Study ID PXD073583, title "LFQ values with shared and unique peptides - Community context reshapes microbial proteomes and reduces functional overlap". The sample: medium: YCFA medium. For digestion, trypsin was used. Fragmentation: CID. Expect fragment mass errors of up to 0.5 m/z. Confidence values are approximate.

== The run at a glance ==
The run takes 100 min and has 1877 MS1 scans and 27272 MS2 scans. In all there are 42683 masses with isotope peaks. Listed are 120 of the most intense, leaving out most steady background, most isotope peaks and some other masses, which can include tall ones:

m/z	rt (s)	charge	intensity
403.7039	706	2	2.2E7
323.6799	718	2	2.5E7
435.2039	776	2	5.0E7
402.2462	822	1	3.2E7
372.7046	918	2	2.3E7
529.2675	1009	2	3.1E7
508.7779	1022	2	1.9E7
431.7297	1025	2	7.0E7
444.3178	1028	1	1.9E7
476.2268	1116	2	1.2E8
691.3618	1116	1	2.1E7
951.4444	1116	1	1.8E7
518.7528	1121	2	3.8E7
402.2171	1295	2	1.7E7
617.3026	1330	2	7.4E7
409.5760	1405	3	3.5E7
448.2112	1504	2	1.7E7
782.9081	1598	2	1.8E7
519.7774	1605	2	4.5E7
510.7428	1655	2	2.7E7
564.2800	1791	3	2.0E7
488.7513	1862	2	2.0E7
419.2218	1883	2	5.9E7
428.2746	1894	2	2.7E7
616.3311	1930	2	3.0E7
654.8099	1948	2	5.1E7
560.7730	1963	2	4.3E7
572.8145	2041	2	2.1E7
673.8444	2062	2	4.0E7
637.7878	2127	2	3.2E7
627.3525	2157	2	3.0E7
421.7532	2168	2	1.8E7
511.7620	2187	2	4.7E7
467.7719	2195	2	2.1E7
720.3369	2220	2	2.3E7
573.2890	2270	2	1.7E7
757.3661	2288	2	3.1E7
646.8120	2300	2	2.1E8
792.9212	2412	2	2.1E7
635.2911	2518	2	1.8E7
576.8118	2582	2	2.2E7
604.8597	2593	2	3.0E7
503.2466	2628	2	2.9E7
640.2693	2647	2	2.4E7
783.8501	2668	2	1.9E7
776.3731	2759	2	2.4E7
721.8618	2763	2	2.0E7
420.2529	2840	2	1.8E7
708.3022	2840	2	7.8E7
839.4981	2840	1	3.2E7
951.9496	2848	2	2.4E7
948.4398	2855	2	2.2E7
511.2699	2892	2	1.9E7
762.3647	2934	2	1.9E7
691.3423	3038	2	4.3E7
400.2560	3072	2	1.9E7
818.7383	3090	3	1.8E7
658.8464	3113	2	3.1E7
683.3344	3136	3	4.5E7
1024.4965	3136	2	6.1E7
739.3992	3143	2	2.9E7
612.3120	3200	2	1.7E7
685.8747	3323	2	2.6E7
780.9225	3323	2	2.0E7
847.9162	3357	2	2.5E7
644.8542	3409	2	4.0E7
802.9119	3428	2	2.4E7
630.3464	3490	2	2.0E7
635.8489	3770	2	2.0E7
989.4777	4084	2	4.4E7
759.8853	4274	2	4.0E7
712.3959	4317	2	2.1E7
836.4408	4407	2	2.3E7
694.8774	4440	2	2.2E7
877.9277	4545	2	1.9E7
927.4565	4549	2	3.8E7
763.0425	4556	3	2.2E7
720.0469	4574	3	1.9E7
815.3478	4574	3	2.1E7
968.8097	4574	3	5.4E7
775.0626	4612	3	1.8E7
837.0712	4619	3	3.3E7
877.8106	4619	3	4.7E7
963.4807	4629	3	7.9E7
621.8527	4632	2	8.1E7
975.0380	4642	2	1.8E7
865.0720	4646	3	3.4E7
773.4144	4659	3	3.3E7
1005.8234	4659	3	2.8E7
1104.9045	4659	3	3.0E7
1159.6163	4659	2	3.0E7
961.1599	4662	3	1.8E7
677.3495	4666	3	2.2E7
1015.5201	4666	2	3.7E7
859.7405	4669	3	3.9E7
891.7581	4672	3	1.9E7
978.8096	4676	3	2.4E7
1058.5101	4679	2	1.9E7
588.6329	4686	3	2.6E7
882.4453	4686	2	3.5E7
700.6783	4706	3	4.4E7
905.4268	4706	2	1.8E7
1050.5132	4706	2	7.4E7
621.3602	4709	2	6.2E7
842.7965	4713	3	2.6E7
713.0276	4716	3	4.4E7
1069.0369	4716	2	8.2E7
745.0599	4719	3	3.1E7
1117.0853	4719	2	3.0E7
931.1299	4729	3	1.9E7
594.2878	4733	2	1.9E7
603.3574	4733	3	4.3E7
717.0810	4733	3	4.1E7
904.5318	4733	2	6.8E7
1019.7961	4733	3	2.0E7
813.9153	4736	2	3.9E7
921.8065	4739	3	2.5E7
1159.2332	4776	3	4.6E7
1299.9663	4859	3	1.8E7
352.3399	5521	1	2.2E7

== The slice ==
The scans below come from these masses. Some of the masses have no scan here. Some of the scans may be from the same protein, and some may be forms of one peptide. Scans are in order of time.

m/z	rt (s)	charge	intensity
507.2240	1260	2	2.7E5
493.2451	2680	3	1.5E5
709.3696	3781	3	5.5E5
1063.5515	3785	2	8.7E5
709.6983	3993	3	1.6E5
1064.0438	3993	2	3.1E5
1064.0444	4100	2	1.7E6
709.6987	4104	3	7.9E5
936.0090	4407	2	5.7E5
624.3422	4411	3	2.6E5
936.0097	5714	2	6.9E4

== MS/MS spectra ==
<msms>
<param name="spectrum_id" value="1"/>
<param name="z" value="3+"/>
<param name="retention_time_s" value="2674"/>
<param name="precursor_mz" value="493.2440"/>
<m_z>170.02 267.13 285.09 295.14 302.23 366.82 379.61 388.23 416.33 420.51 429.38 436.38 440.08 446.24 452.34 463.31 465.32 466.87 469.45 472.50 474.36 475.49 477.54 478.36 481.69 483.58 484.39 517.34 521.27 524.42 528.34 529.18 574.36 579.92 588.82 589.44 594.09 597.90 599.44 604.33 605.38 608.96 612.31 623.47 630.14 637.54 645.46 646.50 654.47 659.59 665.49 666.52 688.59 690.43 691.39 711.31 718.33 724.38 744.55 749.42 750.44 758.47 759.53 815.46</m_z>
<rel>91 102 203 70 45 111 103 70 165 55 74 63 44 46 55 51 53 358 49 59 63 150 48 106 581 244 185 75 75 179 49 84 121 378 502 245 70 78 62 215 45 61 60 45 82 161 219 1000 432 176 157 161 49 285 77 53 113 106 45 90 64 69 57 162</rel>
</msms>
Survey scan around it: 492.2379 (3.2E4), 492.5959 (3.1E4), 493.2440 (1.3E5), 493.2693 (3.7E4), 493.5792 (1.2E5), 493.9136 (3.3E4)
Candidate sequences:
* WDEDTVKSELQK, probability 99%
Source protein: Long-chain acyl-CoA synthetase (SAMN02745229_02182, A0A1M5ZE16, Butyrivibrio fibrisolvens)
Fragment ions:
  302.23 b2
  366.82 y6²⁺
  388.23 y3
  416.33 y7²⁺
  466.87 y8²⁺
  481.69 b8²⁺
  517.34 y4
  524.42 y9²⁺
  579.92 y10-H2O²⁺
  588.82 y10²⁺
  604.33 y5
  605.38 y5+i
  637.54 y11-H2O²⁺
  646.50 y11²⁺
  666.52 b11²⁺

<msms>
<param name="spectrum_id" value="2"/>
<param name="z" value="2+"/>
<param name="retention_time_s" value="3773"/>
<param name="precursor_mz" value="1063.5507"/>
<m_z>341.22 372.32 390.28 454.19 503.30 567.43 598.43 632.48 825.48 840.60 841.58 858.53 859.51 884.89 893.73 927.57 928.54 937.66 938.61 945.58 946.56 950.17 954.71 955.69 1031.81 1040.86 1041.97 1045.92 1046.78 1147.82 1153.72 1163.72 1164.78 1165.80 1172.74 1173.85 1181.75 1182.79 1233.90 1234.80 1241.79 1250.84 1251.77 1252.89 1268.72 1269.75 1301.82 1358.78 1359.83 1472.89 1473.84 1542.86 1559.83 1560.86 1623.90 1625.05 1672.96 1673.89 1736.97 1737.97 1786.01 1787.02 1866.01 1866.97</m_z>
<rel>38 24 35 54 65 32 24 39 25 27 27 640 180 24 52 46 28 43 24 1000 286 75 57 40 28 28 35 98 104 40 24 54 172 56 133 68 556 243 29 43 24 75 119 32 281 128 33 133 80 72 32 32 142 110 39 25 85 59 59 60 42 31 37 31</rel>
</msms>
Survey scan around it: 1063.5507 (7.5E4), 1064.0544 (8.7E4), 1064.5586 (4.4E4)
Candidate sequences:
* NLIILSNGENISPEEIENK, probability 99%
Source protein: Long-chain acyl-CoA synthetase (SAMN02745229_02182, A0A1M5ZE16, Butyrivibrio fibrisolvens)
Fragment ions:
  341.22 b3
  372.32 y3-H2O
  390.28 y3
  503.30 y4
  567.43 b5
  632.48 y5
  825.48 b8
  840.60 y7-H2O
  841.58 y7-NH3
  858.53 y7
  859.51 y7+i
  893.73 y16²⁺
  927.57 y8-H2O
  937.66 b9-NH3
  938.61 b9-NH3+i
  945.58 y8
  946.56 y8+i
  950.17 y17²⁺
  954.71 b9
  955.69 b9+i
  1153.72 a11
  1163.72 b11-H2O
  1164.78 b11-NH3
  1165.80 b11-NH3+i
  1172.74 y10
  1173.85 y10+i
  1181.75 b11
  1182.79 b11+i
  1250.84 b12-H2O
  1251.77 b12-NH3
  1252.89 b12-NH3+i
  1268.72 b12
  1269.75 b12+i
  1301.82 y11
  1358.78 y12
  1359.83 y12+i
  1472.89 y13
  1473.84 y13+i
  1542.86 y14-NH3
  1559.83 y14
  1560.86 y14+i
  1623.90 b15
  1625.05 b15+i
  1672.96 y15
  1673.89 y15+i
  1736.97 b16
  1737.97 b16+i
  1786.01 y16
  1787.02 y16+i
  1866.01 b17
  1866.97 b17+i

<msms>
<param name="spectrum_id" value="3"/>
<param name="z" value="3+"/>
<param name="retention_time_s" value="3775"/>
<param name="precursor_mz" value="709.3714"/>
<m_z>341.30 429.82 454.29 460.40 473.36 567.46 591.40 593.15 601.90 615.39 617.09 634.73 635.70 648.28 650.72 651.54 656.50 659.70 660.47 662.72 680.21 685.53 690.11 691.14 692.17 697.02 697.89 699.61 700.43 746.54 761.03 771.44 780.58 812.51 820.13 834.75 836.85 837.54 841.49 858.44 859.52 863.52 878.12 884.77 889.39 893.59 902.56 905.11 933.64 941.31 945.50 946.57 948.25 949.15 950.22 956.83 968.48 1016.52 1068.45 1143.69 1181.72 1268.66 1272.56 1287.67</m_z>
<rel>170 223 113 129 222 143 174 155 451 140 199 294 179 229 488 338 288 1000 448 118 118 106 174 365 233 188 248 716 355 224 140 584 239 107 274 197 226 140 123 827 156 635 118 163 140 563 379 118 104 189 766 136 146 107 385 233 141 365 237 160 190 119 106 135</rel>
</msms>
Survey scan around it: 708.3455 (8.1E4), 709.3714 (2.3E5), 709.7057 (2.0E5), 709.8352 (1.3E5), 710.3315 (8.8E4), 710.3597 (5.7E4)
Same neutral mass as scan 2, in a different charge state and at about the same time. The peaks in common include that scan's b3, b5, b11, b12, y7, y8, y16²⁺ and y17²⁺.
Candidate sequences:
* NLIILSNGENISPEEIENK, probability 99%
Source protein: Long-chain acyl-CoA synthetase (SAMN02745229_02182, A0A1M5ZE16, Butyrivibrio fibrisolvens)
Fragment ions:
  341.30 b3
  429.82 y7²⁺
  454.29 b4
  473.36 y8²⁺
  567.46 b5
  591.40 b11²⁺
  615.39 y5-NH3
  634.73 b12²⁺
  680.21 y12²⁺
  780.58 y14²⁺
  812.51 b15²⁺
  836.85 y15²⁺
  841.49 y7-NH3
  858.44 y7
  859.52 y7+i
  893.59 y16²⁺
  933.64 b17²⁺
  945.50 y8
  946.57 y8+i
  950.22 y17²⁺
  1068.45 b10
  1181.72 b11
  1268.66 b12

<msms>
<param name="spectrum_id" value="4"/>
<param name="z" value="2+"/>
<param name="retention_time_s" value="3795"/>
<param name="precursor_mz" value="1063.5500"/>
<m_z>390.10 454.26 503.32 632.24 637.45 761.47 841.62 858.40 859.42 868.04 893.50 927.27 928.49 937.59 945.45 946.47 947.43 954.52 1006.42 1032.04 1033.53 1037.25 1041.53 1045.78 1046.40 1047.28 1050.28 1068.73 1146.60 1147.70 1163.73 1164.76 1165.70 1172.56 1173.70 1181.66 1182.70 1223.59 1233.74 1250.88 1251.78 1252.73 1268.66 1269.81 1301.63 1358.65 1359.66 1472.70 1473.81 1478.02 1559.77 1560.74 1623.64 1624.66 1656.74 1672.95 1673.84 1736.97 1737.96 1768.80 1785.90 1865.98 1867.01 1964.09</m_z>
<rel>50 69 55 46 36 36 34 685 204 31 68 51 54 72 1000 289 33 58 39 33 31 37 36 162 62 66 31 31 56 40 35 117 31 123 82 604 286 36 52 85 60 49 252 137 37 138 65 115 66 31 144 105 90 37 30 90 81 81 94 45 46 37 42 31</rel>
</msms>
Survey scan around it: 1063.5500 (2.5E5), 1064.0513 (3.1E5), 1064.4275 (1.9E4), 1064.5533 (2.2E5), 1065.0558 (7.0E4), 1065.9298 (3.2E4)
The same precursor as scan 2 and at about the same time. Shared peaks include scan 2's y10, y11, y12, y13, y14, y15, y16 and y16²⁺.
Candidate sequences:
* NLIILSNGENISPEEIENK, probability 99%
Source protein: Long-chain acyl-CoA synthetase (SAMN02745229_02182, A0A1M5ZE16, Butyrivibrio fibrisolvens)
Fragment ions:
  390.10 y3
  454.26 b4
  503.32 y4
  632.24 y5
  637.45 b6-NH3
  761.47 y6
  858.40 y7
  859.42 y7+i
  893.50 y16²⁺
  928.49 y8-NH3
  937.59 b9-NH3
  945.45 y8
  946.47 y8+i
  954.52 b9
  1041.53 y9-NH3
  1163.73 b11-H2O
  1164.76 b11-NH3
  1165.70 b11-NH3+i
  1172.56 y10
  1173.70 y10+i
  1181.66 b11
  1182.70 b11+i
  1268.66 b12
  1269.81 b12+i
  1301.63 y11
  1358.65 y12
  1359.66 y12+i
  1472.70 y13
  1473.81 y13+i
  1559.77 y14
  1560.74 y14+i
  1623.64 b15
  1624.66 b15+i
  1672.95 y15
  1673.84 y15+i
  1736.97 b16
  1737.96 b16+i
  1768.80 y16-NH3
  1785.90 y16
  1865.98 b17
  1867.01 b17+i

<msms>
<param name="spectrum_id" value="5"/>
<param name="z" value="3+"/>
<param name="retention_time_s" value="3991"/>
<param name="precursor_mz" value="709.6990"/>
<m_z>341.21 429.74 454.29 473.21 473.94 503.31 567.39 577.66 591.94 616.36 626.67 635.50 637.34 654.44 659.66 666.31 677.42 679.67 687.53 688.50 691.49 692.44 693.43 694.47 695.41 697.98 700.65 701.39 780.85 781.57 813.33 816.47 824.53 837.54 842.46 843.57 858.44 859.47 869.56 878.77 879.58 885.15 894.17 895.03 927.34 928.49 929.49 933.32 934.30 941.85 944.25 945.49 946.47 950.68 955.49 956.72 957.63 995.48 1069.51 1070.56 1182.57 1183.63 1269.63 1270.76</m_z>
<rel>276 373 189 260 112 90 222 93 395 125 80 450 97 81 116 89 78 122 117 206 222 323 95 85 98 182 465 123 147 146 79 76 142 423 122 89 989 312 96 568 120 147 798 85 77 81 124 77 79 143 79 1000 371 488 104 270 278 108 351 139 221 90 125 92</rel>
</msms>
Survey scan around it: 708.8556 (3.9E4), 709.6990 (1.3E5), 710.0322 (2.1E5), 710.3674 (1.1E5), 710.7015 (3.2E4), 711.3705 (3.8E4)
Relative to scan 3, the neutral mass is about 0.98 Da heavier. Recurring here: scan 3's b4, b5, y7, y7²⁺, y8, y8²⁺, y14²⁺ and y17²⁺.
Candidate sequences:
* NLIILSN[Deamidated]GENISPEEIENK, probability 95%
Source protein: Long-chain acyl-CoA synthetase (SAMN02745229_02182, A0A1M5ZE16, Butyrivibrio fibrisolvens)
Fragment ions:
  341.21 b3
  429.74 y7²⁺
  454.29 b4
  473.21 y8²⁺
  503.31 y4
  567.39 b5
  591.94 b11²⁺
  635.50 b12²⁺
  637.34 b6-NH3
  654.44 b6
  679.67 y12²⁺
  780.85 y14²⁺
  813.33 b15²⁺
  837.54 y15²⁺
  858.44 y7
  859.47 y7+i
  869.56 b16²⁺
  894.17 y16²⁺
  927.34 y8-H2O
  934.30 b17²⁺
  945.49 y8
  946.47 y8+i
  950.68 y17²⁺
  955.49 b9
  1069.51 b10
  1070.56 b10+i
  1182.57 b11
  1183.63 b11+i
  1269.63 b12
  1270.76 b12+i

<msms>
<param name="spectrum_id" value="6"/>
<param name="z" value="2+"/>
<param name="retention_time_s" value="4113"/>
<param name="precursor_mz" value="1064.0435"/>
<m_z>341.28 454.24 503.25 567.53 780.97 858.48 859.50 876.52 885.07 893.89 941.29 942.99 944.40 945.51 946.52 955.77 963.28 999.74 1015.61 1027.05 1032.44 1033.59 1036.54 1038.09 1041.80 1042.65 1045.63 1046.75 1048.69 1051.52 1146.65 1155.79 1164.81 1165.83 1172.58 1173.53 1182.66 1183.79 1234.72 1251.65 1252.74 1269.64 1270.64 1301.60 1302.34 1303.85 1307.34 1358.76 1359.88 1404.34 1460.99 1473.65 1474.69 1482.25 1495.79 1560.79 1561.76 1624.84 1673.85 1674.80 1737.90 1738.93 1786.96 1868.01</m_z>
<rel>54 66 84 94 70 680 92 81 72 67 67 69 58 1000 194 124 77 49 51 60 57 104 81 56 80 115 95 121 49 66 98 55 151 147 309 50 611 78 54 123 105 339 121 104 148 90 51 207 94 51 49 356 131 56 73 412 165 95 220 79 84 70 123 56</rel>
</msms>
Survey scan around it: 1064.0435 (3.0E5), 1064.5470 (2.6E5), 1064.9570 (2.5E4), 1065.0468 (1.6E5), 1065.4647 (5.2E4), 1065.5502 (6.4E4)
Same neutral mass as scan 5, at another charge, but 2 min later. Shared peaks include that scan's b5, b11, b12, y4, y7, y8, y14²⁺ and y16²⁺.
Candidate sequences:
* NLIILSN[Deamidated]GENISPEEIENK, probability 98%
Source protein: Long-chain acyl-CoA synthetase (SAMN02745229_02182, A0A1M5ZE16, Butyrivibrio fibrisolvens)
Fragment ions:
  341.28 b3
  454.24 b4
  503.25 y4
  567.53 b5
  780.97 y14²⁺
  858.48 y7
  859.50 y7+i
  885.07 y16-H2O²⁺
  893.89 y16²⁺
  945.51 y8
  946.52 y8+i
  1051.52 b10-H2O
  1164.81 b11-H2O
  1172.58 y10
  1173.53 y10+i
  1182.66 b11
  1183.79 b11+i
  1251.65 b12-H2O
  1269.64 b12
  1270.64 b12+i
  1301.60 y11
  1358.76 y12
  1359.88 y12+i
  1473.65 y13
  1474.69 y13+i
  1495.79 b14
  1560.79 y14
  1561.76 y14+i
  1624.84 b15
  1673.85 y15
  1674.80 y15+i
  1737.90 b16
  1738.93 b16+i
  1786.96 y16

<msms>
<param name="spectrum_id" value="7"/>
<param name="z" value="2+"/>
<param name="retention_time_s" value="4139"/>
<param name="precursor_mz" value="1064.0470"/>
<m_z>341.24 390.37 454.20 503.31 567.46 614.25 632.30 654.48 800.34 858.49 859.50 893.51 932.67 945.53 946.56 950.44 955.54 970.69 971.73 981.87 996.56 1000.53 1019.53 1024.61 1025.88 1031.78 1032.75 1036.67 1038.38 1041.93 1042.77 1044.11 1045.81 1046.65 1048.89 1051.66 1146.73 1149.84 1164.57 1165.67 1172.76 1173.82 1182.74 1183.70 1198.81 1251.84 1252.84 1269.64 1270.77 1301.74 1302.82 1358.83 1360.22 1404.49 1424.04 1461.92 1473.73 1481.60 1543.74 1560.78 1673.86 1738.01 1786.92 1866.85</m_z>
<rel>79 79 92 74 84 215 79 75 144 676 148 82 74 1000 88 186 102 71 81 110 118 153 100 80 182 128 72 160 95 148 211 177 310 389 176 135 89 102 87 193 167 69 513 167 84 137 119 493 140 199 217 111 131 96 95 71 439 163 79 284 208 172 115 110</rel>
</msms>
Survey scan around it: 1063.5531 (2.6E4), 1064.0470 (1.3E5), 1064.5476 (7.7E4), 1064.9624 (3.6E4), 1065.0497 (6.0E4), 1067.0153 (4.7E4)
The same neutral mass as scan 5, at another charge, but 2 min later. The peaks in common include scan 5's b5, b6, b9, b11, b12, y4, y7 and y8.
Candidate sequences:
* NLIILSN[Deamidated]GENISPEEIENK, probability 98%
Source protein: Long-chain acyl-CoA synthetase (SAMN02745229_02182, A0A1M5ZE16, Butyrivibrio fibrisolvens)
Fragment ions:
  341.24 b3
  390.37 y3
  503.31 y4
  567.46 b5
  632.30 y5
  654.48 b6
  858.49 y7
  859.50 y7+i
  945.53 y8
  946.56 y8+i
  955.54 b9
  1051.66 b10-H2O
  1165.67 b11-NH3
  1172.76 y10
  1173.82 y10+i
  1182.74 b11
  1183.70 b11+i
  1269.64 b12
  1270.77 b12+i
  1301.74 y11
  1358.83 y12
  1473.73 y13
  1543.74 y14-NH3
  1560.78 y14
  1673.86 y15
  1738.01 b16
  1786.92 y16

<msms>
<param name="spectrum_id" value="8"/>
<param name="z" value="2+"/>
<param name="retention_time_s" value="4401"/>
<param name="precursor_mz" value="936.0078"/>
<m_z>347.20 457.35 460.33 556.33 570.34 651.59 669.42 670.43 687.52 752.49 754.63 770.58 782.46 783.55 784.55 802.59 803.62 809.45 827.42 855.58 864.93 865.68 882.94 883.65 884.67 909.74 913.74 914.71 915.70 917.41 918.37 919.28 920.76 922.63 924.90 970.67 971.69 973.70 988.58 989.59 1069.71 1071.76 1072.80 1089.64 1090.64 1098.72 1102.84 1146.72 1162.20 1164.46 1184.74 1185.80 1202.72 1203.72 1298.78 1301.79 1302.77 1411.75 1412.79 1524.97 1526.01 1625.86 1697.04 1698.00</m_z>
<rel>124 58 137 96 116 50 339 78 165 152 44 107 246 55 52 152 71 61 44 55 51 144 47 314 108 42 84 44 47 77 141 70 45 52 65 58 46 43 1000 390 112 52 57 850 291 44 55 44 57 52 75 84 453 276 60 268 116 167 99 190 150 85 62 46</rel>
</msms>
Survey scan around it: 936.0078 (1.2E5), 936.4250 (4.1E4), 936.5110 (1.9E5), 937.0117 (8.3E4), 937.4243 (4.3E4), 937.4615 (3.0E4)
Candidate sequences:
* LIDEVVITGEDNILTAR, probability 99%
Source protein: Long-chain acyl-CoA synthetase (SAMN02745229_02182, A0A1M5ZE16, Butyrivibrio fibrisolvens)
Fragment ions:
  347.20 y3
  457.35 y8-H2O²⁺
  460.33 y4
  556.33 y5-NH3
  570.34 b5
  669.42 b6
  687.52 y6
  754.63 a7
  782.46 b7
  783.55 b7+i
  802.59 y7
  803.62 y7+i
  855.58 a8
  865.68 b8-H2O
  883.65 b8
  884.67 b8+i
  922.63 b9-H2O
  970.67 y9-H2O
  988.58 y9
  989.59 y9+i
  1069.71 b10
  1071.76 y10-H2O
  1089.64 y10
  1090.64 y10+i
  1185.80 y11-NH3
  1202.72 y11
  1203.72 y11+i
  1298.78 b12
  1301.79 y12
  1302.77 y12+i
  1411.75 b13
  1412.79 b13+i
  1524.97 b14
  1526.01 b14+i
  1625.86 b15
  1697.04 b16
  1698.00 b16+i

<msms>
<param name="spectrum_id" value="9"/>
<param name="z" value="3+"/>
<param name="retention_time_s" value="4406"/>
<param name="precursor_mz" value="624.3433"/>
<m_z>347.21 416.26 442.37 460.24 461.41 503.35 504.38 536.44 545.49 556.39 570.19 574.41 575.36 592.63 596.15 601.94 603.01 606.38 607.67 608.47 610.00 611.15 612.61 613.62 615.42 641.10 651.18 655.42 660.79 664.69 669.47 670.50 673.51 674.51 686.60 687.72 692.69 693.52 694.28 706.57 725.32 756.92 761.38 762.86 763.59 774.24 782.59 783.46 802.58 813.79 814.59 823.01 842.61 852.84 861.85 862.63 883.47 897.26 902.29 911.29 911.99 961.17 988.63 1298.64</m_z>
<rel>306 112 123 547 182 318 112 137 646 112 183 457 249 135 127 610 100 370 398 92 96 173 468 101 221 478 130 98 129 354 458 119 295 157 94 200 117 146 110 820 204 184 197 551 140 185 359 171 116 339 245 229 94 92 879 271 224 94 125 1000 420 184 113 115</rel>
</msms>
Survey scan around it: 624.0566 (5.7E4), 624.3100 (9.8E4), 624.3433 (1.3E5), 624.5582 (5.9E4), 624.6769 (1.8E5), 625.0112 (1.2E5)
The same neutral mass as scan 8, at another charge and at about the same time. Shared peaks include scan 8's b6, b7, b8, b12, y3, y4, y7 and y9.
Candidate sequences:
* LIDEVVITGEDNILTAR, probability 99%
Source protein: Long-chain acyl-CoA synthetase (SAMN02745229_02182, A0A1M5ZE16, Butyrivibrio fibrisolvens)
Fragment ions:
  347.21 y3
  442.37 b8²⁺ or y4-H2O
  460.24 y4
  461.41 y4+i
  545.49 y10²⁺
  556.39 y5-NH3
  570.19 b5
  601.94 y11²⁺
  641.10 b12-H2O²⁺
  669.47 b6
  670.50 b6+i
  706.57 b13²⁺
  762.86 b14²⁺
  782.59 b7
  783.46 b7+i
  802.58 y7
  813.79 b15²⁺
  823.01 y15²⁺
  883.47 b8
  988.63 y9
  1298.64 b12

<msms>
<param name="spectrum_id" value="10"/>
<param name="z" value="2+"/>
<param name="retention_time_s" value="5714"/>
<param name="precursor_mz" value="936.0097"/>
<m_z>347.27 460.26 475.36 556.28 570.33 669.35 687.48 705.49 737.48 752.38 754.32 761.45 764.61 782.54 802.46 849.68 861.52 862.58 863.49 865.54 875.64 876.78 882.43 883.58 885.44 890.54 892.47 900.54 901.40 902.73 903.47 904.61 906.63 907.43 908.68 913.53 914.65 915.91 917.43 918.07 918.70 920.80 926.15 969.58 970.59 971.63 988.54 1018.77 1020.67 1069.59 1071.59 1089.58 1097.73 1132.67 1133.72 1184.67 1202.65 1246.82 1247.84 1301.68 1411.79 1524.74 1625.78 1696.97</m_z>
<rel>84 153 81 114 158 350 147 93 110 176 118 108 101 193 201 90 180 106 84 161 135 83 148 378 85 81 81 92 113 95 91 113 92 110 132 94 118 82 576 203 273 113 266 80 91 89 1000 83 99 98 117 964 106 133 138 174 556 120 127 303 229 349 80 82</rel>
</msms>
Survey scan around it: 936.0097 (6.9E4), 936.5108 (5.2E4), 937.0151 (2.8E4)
Same neutral mass as scan 9, in a different charge state, but 22 min later. The peaks in common include that scan's b5, b6, b7, b8, y3, y4, y7 and y9.
Candidate sequences:
* LIDEVVITGEDNILTAR, probability 99%
Source protein: Long-chain acyl-CoA synthetase (SAMN02745229_02182, A0A1M5ZE16, Butyrivibrio fibrisolvens)
Fragment ions:
  347.27 y3
  460.26 y4
  556.28 y5-NH3
  570.33 b5
  669.35 b6
  687.48 y6
  782.54 b7
  802.46 y7
  865.54 b8-H2O
  883.58 b8
  913.53 y8-H2O
  988.54 y9
  1069.59 b10
  1071.59 y10-H2O
  1089.58 y10
  1184.67 b11
  1202.65 y11
  1301.68 y12
  1411.79 b13
  1524.74 b14
  1625.78 b15
  1696.97 b16

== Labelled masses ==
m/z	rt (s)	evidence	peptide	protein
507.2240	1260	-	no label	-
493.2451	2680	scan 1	WDEDTVKSELQK	Long-chain acyl-CoA synthetase (A0A1M5ZE16)
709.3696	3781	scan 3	NLIILSNGENISPEEIENK	Long-chain acyl-CoA synthetase (A0A1M5ZE16)
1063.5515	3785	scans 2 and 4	NLIILSNGENISPEEIENK	Long-chain acyl-CoA synthetase (A0A1M5ZE16)
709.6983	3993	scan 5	NLIILSN[Deamidated]GENISPEEIENK	Long-chain acyl-CoA synthetase (A0A1M5ZE16)
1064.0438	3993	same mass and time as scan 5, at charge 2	NLIILSN[Deamidated]GENISPEEIENK	Long-chain acyl-CoA synthetase (A0A1M5ZE16)
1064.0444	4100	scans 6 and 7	NLIILSN[Deamidated]GENISPEEIENK	Long-chain acyl-CoA synthetase (A0A1M5ZE16)
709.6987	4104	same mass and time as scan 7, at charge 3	NLIILSN[Deamidated]GENISPEEIENK	Long-chain acyl-CoA synthetase (A0A1M5ZE16)
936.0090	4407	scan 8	LIDEVVITGEDNILTAR	Long-chain acyl-CoA synthetase (A0A1M5ZE16)
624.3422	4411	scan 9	LIDEVVITGEDNILTAR	Long-chain acyl-CoA synthetase (A0A1M5ZE16)
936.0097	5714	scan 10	LIDEVVITGEDNILTAR	Long-chain acyl-CoA synthetase (A0A1M5ZE16)

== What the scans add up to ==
- Scans 1, 2, 3, 4, 5, 6, 7, 8, 9 and 10: 3 peptides of Long-chain acyl-CoA synthetase (SAMN02745229_02182, A0A1M5ZE16, Butyrivibrio fibrisolvens). These scans cover residues 462-480, 486-502 and 515-526 of its 570 residues.